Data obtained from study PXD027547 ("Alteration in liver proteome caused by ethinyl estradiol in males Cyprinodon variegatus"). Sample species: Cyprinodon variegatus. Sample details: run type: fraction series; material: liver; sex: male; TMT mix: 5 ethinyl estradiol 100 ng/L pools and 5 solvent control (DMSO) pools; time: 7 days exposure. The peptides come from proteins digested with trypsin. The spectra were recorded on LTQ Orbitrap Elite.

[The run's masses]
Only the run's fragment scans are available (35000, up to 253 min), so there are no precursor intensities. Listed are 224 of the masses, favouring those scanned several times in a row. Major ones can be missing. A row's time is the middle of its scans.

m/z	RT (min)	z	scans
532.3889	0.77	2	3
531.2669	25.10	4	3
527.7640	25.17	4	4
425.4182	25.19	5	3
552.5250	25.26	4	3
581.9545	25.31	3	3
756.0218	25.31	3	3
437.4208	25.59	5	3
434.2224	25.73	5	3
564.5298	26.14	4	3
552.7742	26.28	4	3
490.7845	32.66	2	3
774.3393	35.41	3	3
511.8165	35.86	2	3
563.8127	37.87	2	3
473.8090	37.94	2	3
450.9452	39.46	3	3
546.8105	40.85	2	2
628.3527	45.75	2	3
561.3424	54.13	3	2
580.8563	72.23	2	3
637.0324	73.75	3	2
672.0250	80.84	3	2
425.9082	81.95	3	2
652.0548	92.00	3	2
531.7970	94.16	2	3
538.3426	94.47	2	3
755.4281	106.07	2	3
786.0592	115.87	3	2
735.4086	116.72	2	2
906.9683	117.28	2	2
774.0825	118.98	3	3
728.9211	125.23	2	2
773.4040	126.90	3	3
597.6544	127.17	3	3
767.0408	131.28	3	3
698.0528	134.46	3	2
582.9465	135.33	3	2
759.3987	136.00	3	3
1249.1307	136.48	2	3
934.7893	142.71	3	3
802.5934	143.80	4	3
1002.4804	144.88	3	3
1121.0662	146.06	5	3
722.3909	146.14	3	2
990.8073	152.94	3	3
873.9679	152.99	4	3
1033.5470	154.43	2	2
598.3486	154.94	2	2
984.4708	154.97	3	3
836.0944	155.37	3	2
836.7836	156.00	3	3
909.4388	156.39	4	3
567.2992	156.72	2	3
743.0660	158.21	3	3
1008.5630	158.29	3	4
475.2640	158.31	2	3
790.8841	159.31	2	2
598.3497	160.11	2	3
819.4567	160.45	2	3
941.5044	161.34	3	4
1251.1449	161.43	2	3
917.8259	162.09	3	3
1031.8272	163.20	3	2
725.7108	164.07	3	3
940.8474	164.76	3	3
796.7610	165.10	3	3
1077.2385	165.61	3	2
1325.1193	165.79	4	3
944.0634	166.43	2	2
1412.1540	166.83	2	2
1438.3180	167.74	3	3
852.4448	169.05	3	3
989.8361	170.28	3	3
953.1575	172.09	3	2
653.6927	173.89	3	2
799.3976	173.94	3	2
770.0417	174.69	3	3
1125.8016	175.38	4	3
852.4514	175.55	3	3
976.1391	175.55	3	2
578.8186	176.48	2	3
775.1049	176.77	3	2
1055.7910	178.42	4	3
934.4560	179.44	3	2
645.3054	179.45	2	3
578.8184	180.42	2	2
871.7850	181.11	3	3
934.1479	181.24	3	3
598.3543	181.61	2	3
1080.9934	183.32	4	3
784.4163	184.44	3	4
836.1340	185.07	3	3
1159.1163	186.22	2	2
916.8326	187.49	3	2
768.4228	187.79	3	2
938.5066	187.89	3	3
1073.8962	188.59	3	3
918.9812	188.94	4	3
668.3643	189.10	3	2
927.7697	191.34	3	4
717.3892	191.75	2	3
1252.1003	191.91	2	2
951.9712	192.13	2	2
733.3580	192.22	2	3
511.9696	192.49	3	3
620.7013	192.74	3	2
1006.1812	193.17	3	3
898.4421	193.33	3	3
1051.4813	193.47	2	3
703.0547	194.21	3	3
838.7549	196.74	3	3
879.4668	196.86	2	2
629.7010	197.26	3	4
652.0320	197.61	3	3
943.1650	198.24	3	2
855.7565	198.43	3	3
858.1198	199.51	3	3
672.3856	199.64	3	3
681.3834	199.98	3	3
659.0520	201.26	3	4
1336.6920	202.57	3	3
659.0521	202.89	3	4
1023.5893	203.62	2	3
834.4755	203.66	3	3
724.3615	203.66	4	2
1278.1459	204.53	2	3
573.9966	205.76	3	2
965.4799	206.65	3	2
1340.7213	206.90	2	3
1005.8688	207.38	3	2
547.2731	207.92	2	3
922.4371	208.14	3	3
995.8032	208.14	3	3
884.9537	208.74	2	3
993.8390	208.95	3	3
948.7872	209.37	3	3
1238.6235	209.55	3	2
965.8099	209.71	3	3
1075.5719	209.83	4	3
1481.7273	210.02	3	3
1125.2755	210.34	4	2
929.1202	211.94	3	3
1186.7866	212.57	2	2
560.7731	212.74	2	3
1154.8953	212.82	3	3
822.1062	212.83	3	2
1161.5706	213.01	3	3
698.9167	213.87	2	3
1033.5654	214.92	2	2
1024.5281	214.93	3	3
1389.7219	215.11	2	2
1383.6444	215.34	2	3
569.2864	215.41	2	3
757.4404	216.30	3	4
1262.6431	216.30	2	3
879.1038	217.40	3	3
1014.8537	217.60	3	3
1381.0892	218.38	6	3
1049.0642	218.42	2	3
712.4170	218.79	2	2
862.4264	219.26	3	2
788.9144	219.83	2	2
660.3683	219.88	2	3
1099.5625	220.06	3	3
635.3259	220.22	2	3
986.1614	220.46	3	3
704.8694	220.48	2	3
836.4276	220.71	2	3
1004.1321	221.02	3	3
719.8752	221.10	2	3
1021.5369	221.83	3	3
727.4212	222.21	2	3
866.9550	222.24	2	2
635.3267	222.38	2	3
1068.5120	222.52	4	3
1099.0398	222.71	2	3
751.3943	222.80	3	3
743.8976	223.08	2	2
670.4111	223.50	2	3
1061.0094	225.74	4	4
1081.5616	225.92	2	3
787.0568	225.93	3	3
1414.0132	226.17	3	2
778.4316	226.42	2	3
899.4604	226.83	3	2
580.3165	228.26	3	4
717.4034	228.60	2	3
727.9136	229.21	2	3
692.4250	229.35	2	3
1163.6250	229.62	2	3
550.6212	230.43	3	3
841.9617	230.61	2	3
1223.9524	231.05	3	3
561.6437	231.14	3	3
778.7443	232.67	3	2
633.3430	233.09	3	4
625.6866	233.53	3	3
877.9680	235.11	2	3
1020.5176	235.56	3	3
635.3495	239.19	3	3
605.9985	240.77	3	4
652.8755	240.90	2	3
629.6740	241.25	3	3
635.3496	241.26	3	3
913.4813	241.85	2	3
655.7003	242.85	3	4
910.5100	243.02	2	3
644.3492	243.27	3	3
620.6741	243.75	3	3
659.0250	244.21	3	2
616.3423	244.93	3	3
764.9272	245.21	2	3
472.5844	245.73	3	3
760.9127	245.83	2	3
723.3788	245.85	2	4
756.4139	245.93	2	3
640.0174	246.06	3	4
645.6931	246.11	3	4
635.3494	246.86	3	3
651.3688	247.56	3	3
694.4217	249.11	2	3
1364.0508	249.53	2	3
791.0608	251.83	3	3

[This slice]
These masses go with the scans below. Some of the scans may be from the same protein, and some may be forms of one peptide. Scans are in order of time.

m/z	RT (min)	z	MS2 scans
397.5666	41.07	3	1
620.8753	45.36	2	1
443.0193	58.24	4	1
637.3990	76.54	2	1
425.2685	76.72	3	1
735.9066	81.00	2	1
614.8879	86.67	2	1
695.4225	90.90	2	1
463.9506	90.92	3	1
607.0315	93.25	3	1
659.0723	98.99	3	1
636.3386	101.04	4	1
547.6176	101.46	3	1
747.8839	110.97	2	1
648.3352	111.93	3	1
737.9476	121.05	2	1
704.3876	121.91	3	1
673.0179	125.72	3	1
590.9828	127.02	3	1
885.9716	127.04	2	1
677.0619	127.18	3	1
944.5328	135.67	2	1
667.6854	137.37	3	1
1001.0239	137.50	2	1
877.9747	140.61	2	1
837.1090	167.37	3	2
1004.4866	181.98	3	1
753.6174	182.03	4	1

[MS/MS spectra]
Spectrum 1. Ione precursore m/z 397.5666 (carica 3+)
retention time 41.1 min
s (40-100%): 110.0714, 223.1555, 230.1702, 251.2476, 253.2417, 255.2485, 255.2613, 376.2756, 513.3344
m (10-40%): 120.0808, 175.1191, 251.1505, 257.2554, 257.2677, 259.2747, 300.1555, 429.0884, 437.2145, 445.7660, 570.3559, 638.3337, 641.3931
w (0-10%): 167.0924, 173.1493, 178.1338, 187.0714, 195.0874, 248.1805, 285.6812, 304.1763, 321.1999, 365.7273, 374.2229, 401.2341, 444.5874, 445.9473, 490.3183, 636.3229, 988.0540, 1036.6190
Assignment: HIADLAGHK[TMT6plex] (99%)
Protein: Beta-enolase (A0A3Q2D3J9)
What each peak is:
110.0714,imm H
167.0924,internal-GH-CO
187.0714,internal-AD
195.0874,internal-GH
223.1555,a2
230.1702,intact tag
251.1505,b2
285.6812,y3++
300.1555,internal-IAD
304.1763,b3-H2O
321.1999,y4++
376.2756,y1
437.2145,b4
513.3344,y2
570.3559,y3
641.3931,y4

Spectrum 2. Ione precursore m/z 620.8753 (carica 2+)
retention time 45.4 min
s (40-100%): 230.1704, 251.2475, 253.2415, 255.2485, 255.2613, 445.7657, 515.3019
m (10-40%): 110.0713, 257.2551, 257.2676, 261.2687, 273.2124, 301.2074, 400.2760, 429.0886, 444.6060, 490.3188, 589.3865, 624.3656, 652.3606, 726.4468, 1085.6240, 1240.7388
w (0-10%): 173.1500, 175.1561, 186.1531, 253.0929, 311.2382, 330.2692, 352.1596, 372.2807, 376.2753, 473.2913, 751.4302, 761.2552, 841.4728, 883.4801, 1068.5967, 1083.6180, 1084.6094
Assignment: [TMT6plex]-AVDHVNK[TMT6plex] (99%)
Protein: Beta-enolase (A0A3Q2D3J9)
What each peak is:
110.0713,imm H
230.1704,intact tag
273.2124,a1
301.2074,b1
352.1596,internal-VDH
372.2807,a2
376.2753,y1
400.2760,b2
473.2913,y2-NH3
490.3188,y2
515.3019,b3
589.3865,y3
624.3656,a4
652.3606,b4
726.4468,y4
751.4302,b5
841.4728,y5
1240.7388,parent

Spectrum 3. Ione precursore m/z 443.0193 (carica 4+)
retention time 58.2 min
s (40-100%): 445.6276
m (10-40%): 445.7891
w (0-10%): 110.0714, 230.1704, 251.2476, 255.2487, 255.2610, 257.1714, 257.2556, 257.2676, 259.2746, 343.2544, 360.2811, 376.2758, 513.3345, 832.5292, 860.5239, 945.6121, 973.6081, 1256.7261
Assignment: [TMT6plex]-DASK[TMT6plex]LPADHK[TMT6plex] (90%)
Protein: Biliverdin reductase B (A0A3Q2E5V0)
What each peak is:
110.0714,imm H
230.1704,intact tag
257.1714,y2++
376.2758,y1
513.3345,y2
832.5292,a4
860.5239,b4
945.6121,a5
973.6081,b5
1256.7261,b8

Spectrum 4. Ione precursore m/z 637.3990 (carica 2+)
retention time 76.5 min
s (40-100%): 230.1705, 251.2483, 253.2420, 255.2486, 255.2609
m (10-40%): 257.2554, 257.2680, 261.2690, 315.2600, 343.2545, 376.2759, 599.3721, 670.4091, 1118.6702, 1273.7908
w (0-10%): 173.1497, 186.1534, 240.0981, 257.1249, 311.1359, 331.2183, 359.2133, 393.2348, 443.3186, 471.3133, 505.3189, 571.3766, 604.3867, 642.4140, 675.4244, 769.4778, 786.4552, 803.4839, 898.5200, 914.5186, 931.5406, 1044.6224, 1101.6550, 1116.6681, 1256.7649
Assignment: [TMT6plex]-IQQAVEK[TMT6plex] (99%)
Protein: Beta-enolase (A0A3Q2D3J9)
What each peak is:
230.1705,intact tag
315.2600,a1
343.2545,b1
376.2759,y1
443.3186,a2
471.3133,b2
505.3189,y2
571.3766,a3
599.3721,b3
604.3867,y3
642.4140,a4
670.4091,b4
675.4244,y4
769.4778,b5
786.4552,y5-NH3
803.4839,y5
898.5200,b6
914.5186,y6-NH3
931.5406,y6
1273.7908,parent

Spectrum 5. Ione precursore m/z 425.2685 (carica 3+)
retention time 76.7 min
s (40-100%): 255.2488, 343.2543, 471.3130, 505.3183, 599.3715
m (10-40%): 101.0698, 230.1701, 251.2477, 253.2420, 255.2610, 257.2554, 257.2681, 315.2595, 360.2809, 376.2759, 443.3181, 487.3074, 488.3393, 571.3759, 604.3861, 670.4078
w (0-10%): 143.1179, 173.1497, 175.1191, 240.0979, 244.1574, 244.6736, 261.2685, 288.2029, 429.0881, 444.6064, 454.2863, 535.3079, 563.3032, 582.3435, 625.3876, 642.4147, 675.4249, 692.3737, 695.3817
Same neutral mass as scan 4, in a different charge state and at about the same time. Recurring here: scan 4's b1, b2, b3, b4, y1, y2, y3 and y4.
Assignment: [TMT6plex]-IQQAVEK[TMT6plex] (99%)
Protein: Beta-enolase (A0A3Q2D3J9)
What each peak is:
101.0698,imm Q
230.1701,intact tag
244.1574,y2-H2O++
315.2595,a1
343.2543,b1
376.2759,y1
443.3181,a2
454.2863,b2-NH3
471.3130,b2
487.3074,y2-H2O
505.3183,y2
571.3759,a3
582.3435,b3-NH3
599.3715,b3
604.3861,y3
642.4147,a4
670.4078,b4
675.4249,y4

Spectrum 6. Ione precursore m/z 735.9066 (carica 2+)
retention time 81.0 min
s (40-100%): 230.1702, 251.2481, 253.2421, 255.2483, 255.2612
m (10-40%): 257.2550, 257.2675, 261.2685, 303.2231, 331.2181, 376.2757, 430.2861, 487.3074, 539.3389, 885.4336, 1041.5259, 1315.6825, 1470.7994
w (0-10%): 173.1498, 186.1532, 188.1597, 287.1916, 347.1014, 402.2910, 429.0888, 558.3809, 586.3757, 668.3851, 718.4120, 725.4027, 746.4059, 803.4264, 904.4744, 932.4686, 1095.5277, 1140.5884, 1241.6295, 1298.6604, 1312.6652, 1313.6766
Assignment: [TMT6plex]-TVGVC[Carbamidomethyl]GEYK[TMT6plex] (99%)
Protein: Biliverdin reductase B (A0A3Q2E5V0)
What each peak is:
230.1702,intact tag
303.2231,a1
331.2181,b1
347.1014,internal-C[Carbamidomethyl]GE
376.2757,y1
402.2910,a2
430.2861,b2
487.3074,b3
539.3389,y2
558.3809,a4
586.3757,b4
668.3851,y3
718.4120,a5
725.4027,y4
746.4059,b5
803.4264,b6
885.4336,y5
904.4744,a7
932.4686,b7
1041.5259,y7
1095.5277,b8
1140.5884,y8
1470.7994,parent

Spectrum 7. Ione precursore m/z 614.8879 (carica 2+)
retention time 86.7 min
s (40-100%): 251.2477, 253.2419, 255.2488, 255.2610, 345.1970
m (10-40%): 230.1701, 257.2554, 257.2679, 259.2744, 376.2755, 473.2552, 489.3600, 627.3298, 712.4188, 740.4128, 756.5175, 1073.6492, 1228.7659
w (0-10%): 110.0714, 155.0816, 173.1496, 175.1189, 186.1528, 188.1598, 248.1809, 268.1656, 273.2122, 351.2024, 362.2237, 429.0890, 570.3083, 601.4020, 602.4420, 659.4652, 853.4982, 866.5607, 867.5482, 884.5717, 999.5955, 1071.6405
Assignment: [TMT6plex]-DQPGLLK[TMT6plex] (99%)
Protein: Formimidoyltransferase-cyclodeaminase (A0A3Q2GP33)
What each peak is:
230.1701,intact tag
268.1656,internal-PGL
345.1970,b1
376.2755,y1
473.2552,b2
489.3600,y2
570.3083,b3
602.4420,y3
627.3298,b4
659.4652,y4
712.4188,a5
740.4128,b5
756.5175,y5
853.4982,b6
867.5482,y6-NH3
884.5717,y6
1228.7659,parent

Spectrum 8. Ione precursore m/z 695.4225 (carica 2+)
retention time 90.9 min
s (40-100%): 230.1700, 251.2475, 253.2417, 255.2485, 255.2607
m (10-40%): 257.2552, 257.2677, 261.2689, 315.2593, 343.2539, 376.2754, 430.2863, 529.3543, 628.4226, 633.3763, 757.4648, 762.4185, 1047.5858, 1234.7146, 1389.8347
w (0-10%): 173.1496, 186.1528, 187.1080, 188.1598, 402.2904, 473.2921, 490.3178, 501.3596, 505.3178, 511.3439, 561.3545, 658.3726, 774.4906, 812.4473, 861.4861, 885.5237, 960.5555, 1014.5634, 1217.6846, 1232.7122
Assignment: [TMT6plex]-ISVVEQEK[TMT6plex] (99%)
Protein: Beta-enolase (A0A3Q2D3J9)
What each peak is:
230.1700,intact tag
315.2593,a1
343.2539,b1
376.2754,y1
402.2904,a2
430.2863,b2
501.3596,a3
505.3178,y2
511.3439,b3-H2O
529.3543,b3
628.4226,b4
633.3763,y3
757.4648,b5
762.4185,y4
861.4861,y5
885.5237,b6
960.5555,y6
1014.5634,b7
1047.5858,y7
1389.8347,parent

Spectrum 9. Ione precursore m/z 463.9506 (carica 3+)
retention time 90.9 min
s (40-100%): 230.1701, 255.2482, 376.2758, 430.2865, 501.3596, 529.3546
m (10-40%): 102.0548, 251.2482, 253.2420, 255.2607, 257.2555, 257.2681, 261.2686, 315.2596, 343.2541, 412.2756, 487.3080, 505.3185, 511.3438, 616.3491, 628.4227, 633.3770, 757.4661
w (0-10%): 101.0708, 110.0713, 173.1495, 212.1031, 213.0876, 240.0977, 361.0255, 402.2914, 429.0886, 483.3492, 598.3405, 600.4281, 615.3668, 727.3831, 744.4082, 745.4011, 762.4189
The same neutral mass as scan 8, in a different charge state and at about the same time. Shared peaks include scan 8's b2, b3, b4, b5, y1, y2, y3 and y4.
Assignment: [TMT6plex]-ISVVEQEK[TMT6plex] (99%)
Protein: Beta-enolase (A0A3Q2D3J9)
What each peak is:
101.0708,imm Q
102.0548,imm E
230.1701,intact tag
315.2596,a1
343.2541,b1
376.2758,y1
402.2914,a2
412.2756,b2-H2O
430.2865,b2
487.3080,y2-H2O
501.3596,a3
505.3185,y2
511.3438,b3-H2O
529.3546,b3
600.4281,a4
615.3668,y3-H2O
616.3491,y3-NH3
628.4227,b4
633.3770,y3
744.4082,y4-H2O
757.4661,b5
762.4189,y4

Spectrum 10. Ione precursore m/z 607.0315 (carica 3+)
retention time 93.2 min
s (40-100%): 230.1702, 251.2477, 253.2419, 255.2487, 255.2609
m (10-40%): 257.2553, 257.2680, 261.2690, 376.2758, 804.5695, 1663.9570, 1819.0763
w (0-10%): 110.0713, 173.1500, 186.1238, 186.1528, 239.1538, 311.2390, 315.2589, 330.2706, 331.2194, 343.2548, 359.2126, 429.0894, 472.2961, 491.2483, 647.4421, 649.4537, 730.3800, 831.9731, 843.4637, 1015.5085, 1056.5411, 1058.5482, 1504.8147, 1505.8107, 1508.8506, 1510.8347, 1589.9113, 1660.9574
Assignment: [TMT6plex]-IEEELGDK[TMT6plex]AK[TMT6plex] (90%)
Protein: Beta-enolase (A0A3Q2D3J9)
What each peak is:
230.1702,intact tag
315.2589,a1
343.2548,b1
376.2758,y1
472.2961,b2
730.3800,b4
804.5695,y3
843.4637,b5
1015.5085,b7
1819.0763,parent

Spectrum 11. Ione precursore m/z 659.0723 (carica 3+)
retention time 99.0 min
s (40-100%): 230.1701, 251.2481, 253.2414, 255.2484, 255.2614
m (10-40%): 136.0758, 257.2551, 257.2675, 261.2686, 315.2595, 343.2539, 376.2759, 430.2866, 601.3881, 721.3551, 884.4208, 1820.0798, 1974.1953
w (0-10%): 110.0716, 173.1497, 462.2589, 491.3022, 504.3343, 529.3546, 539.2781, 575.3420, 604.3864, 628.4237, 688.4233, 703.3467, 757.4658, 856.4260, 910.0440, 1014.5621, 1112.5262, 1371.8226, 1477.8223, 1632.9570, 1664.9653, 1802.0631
Compared with scan 8, this peptide measures about 585.36 Da heavier. The peaks in common include scan 8's b1, b2, b3, b4, b5, b7 and y1. Moved by the same mass: that scan's y7 to 1632.9570 (y10 here).
Assignment: [TMT6plex]-ISVVEQEK[TMT6plex]IDK[TMT6plex] (90%)
Protein: Beta-enolase (A0A3Q2D3J9)
What each peak is:
230.1701,intact tag
315.2595,a1
343.2539,b1
376.2759,y1
430.2866,b2
491.3022,y2
529.3546,b3
604.3864,y3
628.4237,b4
757.4658,b5
1014.5621,b7
1371.8226,b8
1632.9570,y10
Likely co-fragmented peptide: [TMT6plex]-ESSTSYVEM[Oxidation]IPQK[TMT6plex]/3 at m/z 658.35, with y2 504.3343, y3 601.3881, b5 721.3551, b6 884.4208, b8 1112.5262

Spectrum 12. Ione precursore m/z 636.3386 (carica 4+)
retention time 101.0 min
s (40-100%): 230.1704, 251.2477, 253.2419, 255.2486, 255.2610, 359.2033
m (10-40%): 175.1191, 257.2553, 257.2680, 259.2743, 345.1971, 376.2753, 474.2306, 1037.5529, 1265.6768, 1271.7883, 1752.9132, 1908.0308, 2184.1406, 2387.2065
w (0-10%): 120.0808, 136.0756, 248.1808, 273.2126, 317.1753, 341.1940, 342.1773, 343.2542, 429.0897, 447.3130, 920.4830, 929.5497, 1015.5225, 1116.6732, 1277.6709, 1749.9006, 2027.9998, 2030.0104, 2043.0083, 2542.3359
Assignment: [TMT6plex]-DGK[TMT6plex]YDLDFK[TMT6plex]SPDDPSR (90%)
Protein: Beta-enolase (A0A3Q2D3J9) (or a close relative)
What each peak is:
120.0808,imm F
136.0756,imm Y
175.1191,y1
230.1704,intact tag
341.1940,y3-H2O
342.1773,y3-NH3
345.1971,b1
359.2033,y3
474.2306,y4
1265.6768,b7
1277.6709,y9
2184.1406,b13
2542.3359,parent

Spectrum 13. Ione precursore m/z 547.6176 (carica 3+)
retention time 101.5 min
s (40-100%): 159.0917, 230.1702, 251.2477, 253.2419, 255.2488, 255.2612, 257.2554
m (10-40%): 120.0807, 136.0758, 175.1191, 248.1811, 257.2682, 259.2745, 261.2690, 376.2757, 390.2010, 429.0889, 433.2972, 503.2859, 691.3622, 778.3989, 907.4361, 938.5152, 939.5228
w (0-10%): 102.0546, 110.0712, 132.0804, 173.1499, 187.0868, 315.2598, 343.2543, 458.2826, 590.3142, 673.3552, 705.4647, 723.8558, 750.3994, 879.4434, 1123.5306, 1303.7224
Assignment: [TMT6plex]-C[Carbamidomethyl]LSTSEWDGK[TMT6plex] (99%)
Protein: Biliverdin reductase B (A0A3Q2E5V0)
What each peak is:
102.0546,imm E
159.0917,imm W
230.1702,intact tag
376.2757,y1
390.2010,b1
433.2972,y2
503.2859,b2
590.3142,b3
673.3552,b4-H2O
691.3622,b4
750.3994,a5
778.3989,b5
879.4434,a6
907.4361,b6

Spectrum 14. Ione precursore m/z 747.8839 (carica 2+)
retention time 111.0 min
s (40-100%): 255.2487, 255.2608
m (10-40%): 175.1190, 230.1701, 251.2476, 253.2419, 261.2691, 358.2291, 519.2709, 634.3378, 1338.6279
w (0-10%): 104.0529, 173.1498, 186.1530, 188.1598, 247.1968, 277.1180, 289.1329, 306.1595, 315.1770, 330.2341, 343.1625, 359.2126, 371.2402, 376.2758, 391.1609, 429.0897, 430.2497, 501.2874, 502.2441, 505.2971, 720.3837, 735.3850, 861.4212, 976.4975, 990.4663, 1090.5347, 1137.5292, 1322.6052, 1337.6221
Assignment: [TMT6plex]-QFENLDNVMR (99%)
Protein: Formimidoyltransferase-cyclodeaminase (A0A3Q2GP33)
What each peak is:
104.0529,imm M
175.1190,y1
230.1701,intact tag
289.1329,y2-NH3
306.1595,y2
330.2341,a1
343.1625,internal-NLD
358.2291,b1
391.1609,internal-FEN
502.2441,y4-NH3
505.2971,b2
519.2709,y4
634.3378,b3
861.4212,y7
976.4975,b6
990.4663,y8
1090.5347,b7
1137.5292,y9

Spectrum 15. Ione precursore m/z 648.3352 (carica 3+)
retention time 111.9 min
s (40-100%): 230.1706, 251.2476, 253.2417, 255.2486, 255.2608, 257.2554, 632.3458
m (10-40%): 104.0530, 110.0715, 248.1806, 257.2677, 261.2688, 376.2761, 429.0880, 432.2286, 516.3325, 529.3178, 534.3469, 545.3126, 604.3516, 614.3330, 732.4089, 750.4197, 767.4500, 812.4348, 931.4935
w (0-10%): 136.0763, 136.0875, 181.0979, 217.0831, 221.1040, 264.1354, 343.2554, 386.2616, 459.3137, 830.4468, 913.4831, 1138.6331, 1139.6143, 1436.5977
Assignment: [TMT6plex]-SDLSPTTMMSEGTK[TMT6plex] (99%)
Protein: Biliverdin reductase B (A0A3Q2E5V0)
What each peak is:
104.0530,imm M
230.1706,intact tag
376.2761,y1
432.2286,b2
459.3137,y2-H2O
516.3325,y3-H2O
534.3469,y3
545.3126,b3
604.3516,a4
614.3330,b4-H2O
632.3458,b4
732.4089,y5-H2O
750.4197,y5
812.4348,b6-H2O
830.4468,b6
913.4831,b7-H2O
931.4935,b7

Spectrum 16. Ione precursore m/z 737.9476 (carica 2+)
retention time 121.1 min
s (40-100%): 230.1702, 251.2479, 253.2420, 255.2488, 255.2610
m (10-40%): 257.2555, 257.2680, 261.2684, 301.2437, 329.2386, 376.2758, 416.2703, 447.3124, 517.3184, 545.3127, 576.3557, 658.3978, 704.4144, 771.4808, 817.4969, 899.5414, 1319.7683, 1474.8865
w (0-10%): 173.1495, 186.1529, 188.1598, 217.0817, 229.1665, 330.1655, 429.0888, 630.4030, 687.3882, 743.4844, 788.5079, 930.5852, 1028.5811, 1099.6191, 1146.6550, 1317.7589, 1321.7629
Assignment: [TMT6plex]-VSELLQEAK[TMT6plex] (99%)
Protein: Formimidoyltransferase-cyclodeaminase (A0A3Q2GP33)
What each peak is:
230.1702,intact tag
301.2437,a1
329.2386,b1
330.1655,internal-SEL
376.2758,y1
416.2703,b2
447.3124,y2
517.3184,a3
545.3127,b3
576.3557,y3
630.4030,a4
658.3978,b4
687.3882,y4-NH3
704.4144,y4
743.4844,a5
771.4808,b5
817.4969,y5
899.5414,b6
930.5852,y6
1028.5811,b7
1099.6191,b8
1146.6550,y8
1474.8865,parent

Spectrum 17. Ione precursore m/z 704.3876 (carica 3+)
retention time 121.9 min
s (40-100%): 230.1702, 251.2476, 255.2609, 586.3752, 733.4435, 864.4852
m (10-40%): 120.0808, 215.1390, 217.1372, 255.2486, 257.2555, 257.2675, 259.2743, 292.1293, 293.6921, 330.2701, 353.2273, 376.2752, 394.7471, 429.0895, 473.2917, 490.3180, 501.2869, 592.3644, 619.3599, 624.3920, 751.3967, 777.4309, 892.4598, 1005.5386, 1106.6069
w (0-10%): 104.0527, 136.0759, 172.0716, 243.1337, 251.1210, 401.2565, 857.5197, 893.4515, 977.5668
Assignment: IDK[TMT6plex]FMLELDGTENK[TMT6plex] (99%)
Protein: Beta-enolase (A0A3Q2D3J9)
What each peak is:
104.0527,imm M
120.0808,imm F
230.1702,intact tag
293.6921,b3++
376.2752,y1
473.2917,y2-NH3
490.3180,y2
586.3752,b3
619.3599,y3
733.4435,b4
751.3967,internal-DK[TMT6plex]FM
777.4309,y5
864.4852,b5
892.4598,y6
977.5668,b6
1005.5386,y7
1106.6069,b7

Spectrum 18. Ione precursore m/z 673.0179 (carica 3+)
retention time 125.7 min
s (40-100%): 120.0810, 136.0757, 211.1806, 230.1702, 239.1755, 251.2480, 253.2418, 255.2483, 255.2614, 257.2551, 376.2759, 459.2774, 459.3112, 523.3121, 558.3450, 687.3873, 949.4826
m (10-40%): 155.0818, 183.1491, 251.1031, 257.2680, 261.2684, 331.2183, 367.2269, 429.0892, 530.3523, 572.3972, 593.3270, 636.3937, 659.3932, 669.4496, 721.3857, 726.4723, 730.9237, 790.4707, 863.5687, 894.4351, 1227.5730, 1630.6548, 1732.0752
Assignment: [TMT6plex]-TQVEFDYDGPLM[Oxidation]K[TMT6plex] (99%)
Protein: Uncharacterized protein (A0A3Q2CRS0)
What each peak is:
120.0810,imm F
136.0757,imm Y
230.1702,intact tag
331.2183,b1
367.2269,y4++
376.2759,y1
459.2774,b2
459.3112,y2-CH4SO
523.3121,y2
530.3523,a3
558.3450,b3
572.3972,y3-CH4SO
636.3937,y3
659.3932,a4
669.4496,y4-CH4SO
687.3873,b4
726.4723,y5-CH4SO
790.4707,y5
949.4826,b6
1227.5730,b8

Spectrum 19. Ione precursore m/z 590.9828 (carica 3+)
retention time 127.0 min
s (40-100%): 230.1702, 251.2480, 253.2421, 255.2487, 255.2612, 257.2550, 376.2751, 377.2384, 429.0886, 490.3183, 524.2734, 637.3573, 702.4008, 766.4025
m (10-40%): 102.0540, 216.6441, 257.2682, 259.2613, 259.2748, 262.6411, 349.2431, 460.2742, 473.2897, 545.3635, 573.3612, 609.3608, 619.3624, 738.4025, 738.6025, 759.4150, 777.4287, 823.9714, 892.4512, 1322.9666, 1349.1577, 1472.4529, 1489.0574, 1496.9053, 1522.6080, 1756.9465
Relative to scan 17, the neutral mass is about 340.21 Da lighter. Recurring here: that scan's y1, y2, y3, y5 and y6. Moved by the same mass: that scan's b5 to 524.2734 (b2 here), b6 to 637.3573 (b3 here), b7 to 766.4025 (b4 here).
Assignment: [TMT6plex]-FM[Oxidation]LELDGTENK[TMT6plex] (99%)
Protein: Beta-enolase (A0A3Q2D3J9)
What each peak is:
102.0540,imm E
230.1702,intact tag
349.2431,a1
376.2751,y1
377.2384,b1
460.2742,b2-CH4SO
473.2897,y2-NH3
490.3183,y2
524.2734,b2
573.3612,b3-CH4SO
609.3608,a3
619.3624,y3
637.3573,b3
702.4008,y4-H2O
738.4025,a4
759.4150,y5-H2O
766.4025,b4
777.4287,y5
892.4512,y6

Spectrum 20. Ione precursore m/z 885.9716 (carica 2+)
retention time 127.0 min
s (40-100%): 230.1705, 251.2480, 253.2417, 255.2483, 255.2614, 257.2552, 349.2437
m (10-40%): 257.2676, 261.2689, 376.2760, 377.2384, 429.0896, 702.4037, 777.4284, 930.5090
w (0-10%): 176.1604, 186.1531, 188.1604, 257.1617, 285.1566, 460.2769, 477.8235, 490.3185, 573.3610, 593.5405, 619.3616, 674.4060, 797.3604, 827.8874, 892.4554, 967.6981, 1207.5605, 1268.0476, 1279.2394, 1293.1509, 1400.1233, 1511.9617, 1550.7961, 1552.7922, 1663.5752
The same neutral mass as scan 19, in a different charge state and at about the same time. Shared peaks include scan 19's b1, y1, y2, y3, y5 and y6.
Assignment: [TMT6plex]-FM[Oxidation]LELDGTENK[TMT6plex] (99%)
Protein: Beta-enolase (A0A3Q2D3J9)
What each peak is:
230.1705,intact tag
349.2437,a1
376.2760,y1
377.2384,b1
460.2769,b2-CH4SO
490.3185,y2
573.3610,b3-CH4SO
619.3616,y3
702.4037,y4-H2O
777.4284,y5
892.4554,y6
930.5090,b6-CH4SO

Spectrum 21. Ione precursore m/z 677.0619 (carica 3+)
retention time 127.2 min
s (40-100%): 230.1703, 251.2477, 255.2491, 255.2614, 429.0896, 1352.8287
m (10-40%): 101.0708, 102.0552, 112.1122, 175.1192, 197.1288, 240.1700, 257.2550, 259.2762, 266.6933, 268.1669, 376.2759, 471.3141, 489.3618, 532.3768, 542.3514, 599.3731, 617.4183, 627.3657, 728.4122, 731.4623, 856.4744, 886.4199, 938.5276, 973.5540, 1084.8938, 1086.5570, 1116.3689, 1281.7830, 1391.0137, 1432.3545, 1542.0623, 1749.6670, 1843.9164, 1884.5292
Assignment: [TMT6plex]-IQAGEGETAVLNQLK[TMT6plex] (99%)
Protein: Early endosome antigen 1 (A0A3Q2DTE3)
What each peak is:
101.0708,imm Q
102.0552,imm E
230.1703,intact tag
376.2759,y1
471.3141,b2
489.3618,y2
542.3514,b3
599.3731,b4
617.4183,y3
728.4122,b5
731.4623,y4
1086.5570,b9

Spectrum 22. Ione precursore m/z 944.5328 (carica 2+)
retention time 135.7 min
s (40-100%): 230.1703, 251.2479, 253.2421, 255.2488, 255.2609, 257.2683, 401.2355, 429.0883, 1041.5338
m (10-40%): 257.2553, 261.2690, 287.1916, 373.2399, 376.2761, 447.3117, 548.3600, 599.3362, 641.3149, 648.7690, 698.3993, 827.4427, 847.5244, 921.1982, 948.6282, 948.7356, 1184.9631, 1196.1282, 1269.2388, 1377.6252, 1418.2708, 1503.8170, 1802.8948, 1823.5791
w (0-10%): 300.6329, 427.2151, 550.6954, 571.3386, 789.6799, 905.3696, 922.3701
Assignment: [TMT6plex]-GNPTVEVDLWTAK[TMT6plex] (99%)
Protein: Beta-enolase (A0A3Q2D3J9)
What each peak is:
230.1703,intact tag
287.1916,b1
373.2399,a2
376.2761,y1
401.2355,b2
427.2151,internal-PTVE
447.3117,y2
548.3600,y3
571.3386,a4
599.3362,b4
641.3149,internal-PTVEVD
698.3993,b5
827.4427,b6
847.5244,y5
1041.5338,b8

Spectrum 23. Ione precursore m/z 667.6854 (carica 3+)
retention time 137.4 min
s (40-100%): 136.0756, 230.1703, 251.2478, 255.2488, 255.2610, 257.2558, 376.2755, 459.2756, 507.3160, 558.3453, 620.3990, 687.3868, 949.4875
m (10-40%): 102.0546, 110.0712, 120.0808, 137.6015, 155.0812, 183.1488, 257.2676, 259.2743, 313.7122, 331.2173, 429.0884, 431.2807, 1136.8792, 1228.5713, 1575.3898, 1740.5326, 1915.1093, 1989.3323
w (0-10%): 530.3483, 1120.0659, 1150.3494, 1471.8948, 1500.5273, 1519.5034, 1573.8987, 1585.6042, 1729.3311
Against scan 18, the neutral mass is about 16.00 Da lighter. Shared peaks include scan 18's b1, b2, b3, b4, b6 and y1. Shifted by that mass: that scan's y2 to 507.3160, y3 to 620.3990.
Assignment: [TMT6plex]-TQVEFDYDGPLMK[TMT6plex] (99%)
Protein: Uncharacterized protein (A0A3Q2CRS0)
What each peak is:
102.0546,imm E
120.0808,imm F
136.0756,imm Y
155.0812,internal-GP
230.1703,intact tag
331.2173,b1
376.2755,y1
431.2807,a2
459.2756,b2
507.3160,y2
530.3483,a3
558.3453,b3
620.3990,y3
687.3868,b4
949.4875,b6

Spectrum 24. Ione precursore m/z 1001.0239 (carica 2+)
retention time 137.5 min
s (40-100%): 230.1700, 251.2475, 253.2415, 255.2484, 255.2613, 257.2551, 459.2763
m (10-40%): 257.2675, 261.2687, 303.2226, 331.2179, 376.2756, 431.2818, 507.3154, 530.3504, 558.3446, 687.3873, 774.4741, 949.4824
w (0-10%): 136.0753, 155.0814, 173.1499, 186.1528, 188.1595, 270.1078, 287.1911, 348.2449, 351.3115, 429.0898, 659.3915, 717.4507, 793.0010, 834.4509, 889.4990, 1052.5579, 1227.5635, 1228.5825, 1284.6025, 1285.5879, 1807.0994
The same neutral mass as scan 23, in a different charge state and at about the same time. Shared peaks include scan 23's b1, b2, b3, b4, b6, y1 and y2.
Assignment: [TMT6plex]-TQVEFDYDGPLMK[TMT6plex] (99%)
Protein: Uncharacterized protein (A0A3Q2CRS0)
What each peak is:
136.0753,imm Y
230.1700,intact tag
270.1078,internal-DGP
303.2226,a1
331.2179,b1
376.2756,y1
431.2818,a2
459.2763,b2
507.3154,y2
530.3504,a3
558.3446,b3
659.3915,a4
687.3873,b4
717.4507,y4
774.4741,y5
834.4509,b5
889.4990,y6
949.4824,b6
1052.5579,y7
1227.5635,b8
1284.6025,b9

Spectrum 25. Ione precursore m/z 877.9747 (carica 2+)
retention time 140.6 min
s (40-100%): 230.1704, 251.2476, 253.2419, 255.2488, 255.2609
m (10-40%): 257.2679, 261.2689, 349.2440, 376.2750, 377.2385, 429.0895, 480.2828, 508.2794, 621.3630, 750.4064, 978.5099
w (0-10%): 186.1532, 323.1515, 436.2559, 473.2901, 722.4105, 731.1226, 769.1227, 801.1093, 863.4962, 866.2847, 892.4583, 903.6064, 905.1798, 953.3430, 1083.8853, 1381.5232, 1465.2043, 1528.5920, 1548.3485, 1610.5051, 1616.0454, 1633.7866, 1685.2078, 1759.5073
Relative to scan 19, this peptide measures about 15.99 Da lighter. Shared peaks include that scan's b1, y1 and y6. Shifted by that mass: scan 19's b2 to 508.2794, b3 to 621.3630, b4 to 750.4064.
Assignment: [TMT6plex]-FMLELDGTENK[TMT6plex] (99%)
Protein: Beta-enolase (A0A3Q2D3J9)
What each peak is:
230.1704,intact tag
349.2440,a1
376.2750,y1
377.2385,b1
473.2901,y2-NH3
480.2828,a2
508.2794,b2
621.3630,b3
722.4105,a4
750.4064,b4
863.4962,b5
892.4583,y6
978.5099,b6

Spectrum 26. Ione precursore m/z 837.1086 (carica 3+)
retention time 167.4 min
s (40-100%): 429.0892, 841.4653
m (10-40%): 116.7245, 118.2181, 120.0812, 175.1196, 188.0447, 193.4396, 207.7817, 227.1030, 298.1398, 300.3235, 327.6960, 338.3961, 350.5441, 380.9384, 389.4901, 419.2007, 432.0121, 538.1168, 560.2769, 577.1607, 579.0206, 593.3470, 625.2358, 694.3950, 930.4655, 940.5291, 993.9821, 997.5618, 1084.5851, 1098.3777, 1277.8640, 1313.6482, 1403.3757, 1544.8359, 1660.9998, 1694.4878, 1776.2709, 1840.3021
Assignment: [TMT6plex]-TVYTFVGSPEAVVEGALNAAQ[Deamidated]R (35%); else [TMT6plex]-TVYTFVGSPEAVVEGALN[Deamidated]AAQR (35%); else anything else (30%)
Protein: Formimidoyltransferase-cyclodeaminase (A0A3Q2GP33), if the peptide is right
What each peak is under the best match:
120.0812,imm F
175.1196,y1
298.1398,internal-PEA
560.2769,y5
593.3470,b3
694.3950,b4
841.4653,b5
930.4655,y9
940.5291,b6
997.5618,b7
1084.5851,b8

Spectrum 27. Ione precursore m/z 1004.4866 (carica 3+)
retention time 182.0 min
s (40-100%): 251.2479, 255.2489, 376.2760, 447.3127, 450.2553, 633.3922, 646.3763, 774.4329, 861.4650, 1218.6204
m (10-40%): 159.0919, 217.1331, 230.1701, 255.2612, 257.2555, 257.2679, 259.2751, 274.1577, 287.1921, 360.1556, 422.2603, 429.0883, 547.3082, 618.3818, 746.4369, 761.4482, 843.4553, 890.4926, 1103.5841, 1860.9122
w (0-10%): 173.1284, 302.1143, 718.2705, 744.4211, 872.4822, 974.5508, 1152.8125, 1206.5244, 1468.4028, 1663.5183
Assignment: [TMT6plex]-GYPVQSIEDPFDQDDWEQWAK[TMT6plex] (99%)
Protein: Beta-enolase (A0A3Q2D3J9)
What each peak is:
159.0919,imm W
230.1701,intact tag
287.1921,b1
302.1143,internal-DW
360.1556,internal-DPF
376.2760,y1
422.2603,a2
447.3127,y2
450.2553,b2
547.3082,b3
618.3818,a4
633.3922,y3
646.3763,b4
718.2705,internal-PFDQDD
744.4211,y4-NH3
746.4369,a5
761.4482,y4
774.4329,b5
843.4553,b6-H2O
861.4650,b6
872.4822,y5-H2O
890.4926,y5
974.5508,b7
1103.5841,b8
1218.6204,b9

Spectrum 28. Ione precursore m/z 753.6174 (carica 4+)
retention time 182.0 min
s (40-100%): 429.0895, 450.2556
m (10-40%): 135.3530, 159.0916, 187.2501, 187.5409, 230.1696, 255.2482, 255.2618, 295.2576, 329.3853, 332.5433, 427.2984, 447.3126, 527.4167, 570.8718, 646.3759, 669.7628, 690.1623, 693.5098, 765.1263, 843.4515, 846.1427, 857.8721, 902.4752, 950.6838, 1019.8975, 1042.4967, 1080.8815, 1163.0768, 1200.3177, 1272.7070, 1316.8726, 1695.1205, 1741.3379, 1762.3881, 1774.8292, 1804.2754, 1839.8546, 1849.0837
The same neutral mass as scan 27, at another charge and at about the same time. The peaks in common include scan 27's b2, b4 and y2.
Assignment: [TMT6plex]-GYPVQSIEDPFDQDDWEQWAK[TMT6plex] (60%); else anything else (40%)
Protein: Beta-enolase (A0A3Q2D3J9), if the peptide is right
What each peak is:
159.0916,imm W
230.1696,intact tag
447.3126,y2
450.2556,b2
646.3759,b4
843.4515,b6-H2O

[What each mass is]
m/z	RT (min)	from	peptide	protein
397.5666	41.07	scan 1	HIADLAGHK[TMT6plex]	Beta-enolase (A0A3Q2D3J9)
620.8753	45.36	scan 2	[TMT6plex]-AVDHVNK[TMT6plex]	Beta-enolase (A0A3Q2D3J9)
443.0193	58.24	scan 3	[TMT6plex]-DASK[TMT6plex]LPADHK[TMT6plex]	Biliverdin reductase B (A0A3Q2E5V0)
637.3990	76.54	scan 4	[TMT6plex]-IQQAVEK[TMT6plex]	Beta-enolase (A0A3Q2D3J9)
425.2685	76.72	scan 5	[TMT6plex]-IQQAVEK[TMT6plex]	Beta-enolase (A0A3Q2D3J9)
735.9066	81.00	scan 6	[TMT6plex]-TVGVC[Carbamidomethyl]GEYK[TMT6plex]	Biliverdin reductase B (A0A3Q2E5V0)
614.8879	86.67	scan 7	[TMT6plex]-DQPGLLK[TMT6plex]	Formimidoyltransferase-cyclodeaminase (A0A3Q2GP33)
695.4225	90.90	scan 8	[TMT6plex]-ISVVEQEK[TMT6plex]	Beta-enolase (A0A3Q2D3J9)
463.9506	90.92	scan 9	[TMT6plex]-ISVVEQEK[TMT6plex]	Beta-enolase (A0A3Q2D3J9)
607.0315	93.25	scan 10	[TMT6plex]-IEEELGDK[TMT6plex]AK[TMT6plex]	Beta-enolase (A0A3Q2D3J9)
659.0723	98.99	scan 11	[TMT6plex]-ISVVEQEK[TMT6plex]IDK[TMT6plex]	Beta-enolase (A0A3Q2D3J9)
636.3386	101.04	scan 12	[TMT6plex]-DGK[TMT6plex]YDLDFK[TMT6plex]SPDDPSR	Beta-enolase (A0A3Q2D3J9) (or a close relative)
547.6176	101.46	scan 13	[TMT6plex]-C[Carbamidomethyl]LSTSEWDGK[TMT6plex]	Biliverdin reductase B (A0A3Q2E5V0)
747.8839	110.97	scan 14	[TMT6plex]-QFENLDNVMR	Formimidoyltransferase-cyclodeaminase (A0A3Q2GP33)
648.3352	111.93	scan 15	[TMT6plex]-SDLSPTTMMSEGTK[TMT6plex]	Biliverdin reductase B (A0A3Q2E5V0)
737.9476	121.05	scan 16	[TMT6plex]-VSELLQEAK[TMT6plex]	Formimidoyltransferase-cyclodeaminase (A0A3Q2GP33)
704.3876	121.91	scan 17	IDK[TMT6plex]FMLELDGTENK[TMT6plex]	Beta-enolase (A0A3Q2D3J9)
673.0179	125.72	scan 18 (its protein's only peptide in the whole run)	[TMT6plex]-TQVEFDYDGPLM[Oxidation]K[TMT6plex]	Uncharacterized protein (A0A3Q2CRS0) (rests on one peptide)
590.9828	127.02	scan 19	[TMT6plex]-FM[Oxidation]LELDGTENK[TMT6plex]	Beta-enolase (A0A3Q2D3J9)
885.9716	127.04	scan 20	[TMT6plex]-FM[Oxidation]LELDGTENK[TMT6plex]	Beta-enolase (A0A3Q2D3J9)
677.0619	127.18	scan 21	[TMT6plex]-IQAGEGETAVLNQLK[TMT6plex]	Early endosome antigen 1 (A0A3Q2DTE3)
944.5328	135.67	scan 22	[TMT6plex]-GNPTVEVDLWTAK[TMT6plex]	Beta-enolase (A0A3Q2D3J9)
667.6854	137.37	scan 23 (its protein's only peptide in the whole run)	[TMT6plex]-TQVEFDYDGPLMK[TMT6plex]	Uncharacterized protein (A0A3Q2CRS0) (rests on one peptide)
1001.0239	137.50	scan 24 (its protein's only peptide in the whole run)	[TMT6plex]-TQVEFDYDGPLMK[TMT6plex]	Uncharacterized protein (A0A3Q2CRS0) (rests on one peptide)
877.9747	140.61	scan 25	[TMT6plex]-FMLELDGTENK[TMT6plex]	Beta-enolase (A0A3Q2D3J9)
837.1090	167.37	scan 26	[TMT6plex]-TVYTFVGSPEAVVEGALNAAQ[Deamidated]R (only a guess)	Formimidoyltransferase-cyclodeaminase (A0A3Q2GP33), if the peptide is right
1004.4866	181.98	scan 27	[TMT6plex]-GYPVQSIEDPFDQDDWEQWAK[TMT6plex]	Beta-enolase (A0A3Q2D3J9)
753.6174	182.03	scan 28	[TMT6plex]-GYPVQSIEDPFDQDDWEQWAK[TMT6plex] (uncertain)	Beta-enolase (A0A3Q2D3J9), if the peptide is right

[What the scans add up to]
- Scans 1, 2, 4, 5, 8, 9, 10, 11, 12, 17, 19, 20, 22, 25 and 27: 11 peptides of Beta-enolase (A0A3Q2D3J9). These scans cover residues 116-128, 165-171, 182-203, 233-241, 354-369, 386-406, 428-434 and 513-522 of its 534 residues. 1 of the peptides could also come from a close relative. Scan 28 may belong here too.
- Scans 3, 6, 13 and 15: 4 peptides of Biliverdin reductase B (A0A3Q2E5V0). These scans cover residues 38-47, 80-93 and 189-207 of its 207 residues.
- Scans 7, 14 and 16: 3 peptides of Formimidoyltransferase-cyclodeaminase (A0A3Q2GP33). These scans cover residues 211-217, 382-391 and 517-525 of its 539 residues. Scan 26 may belong here too.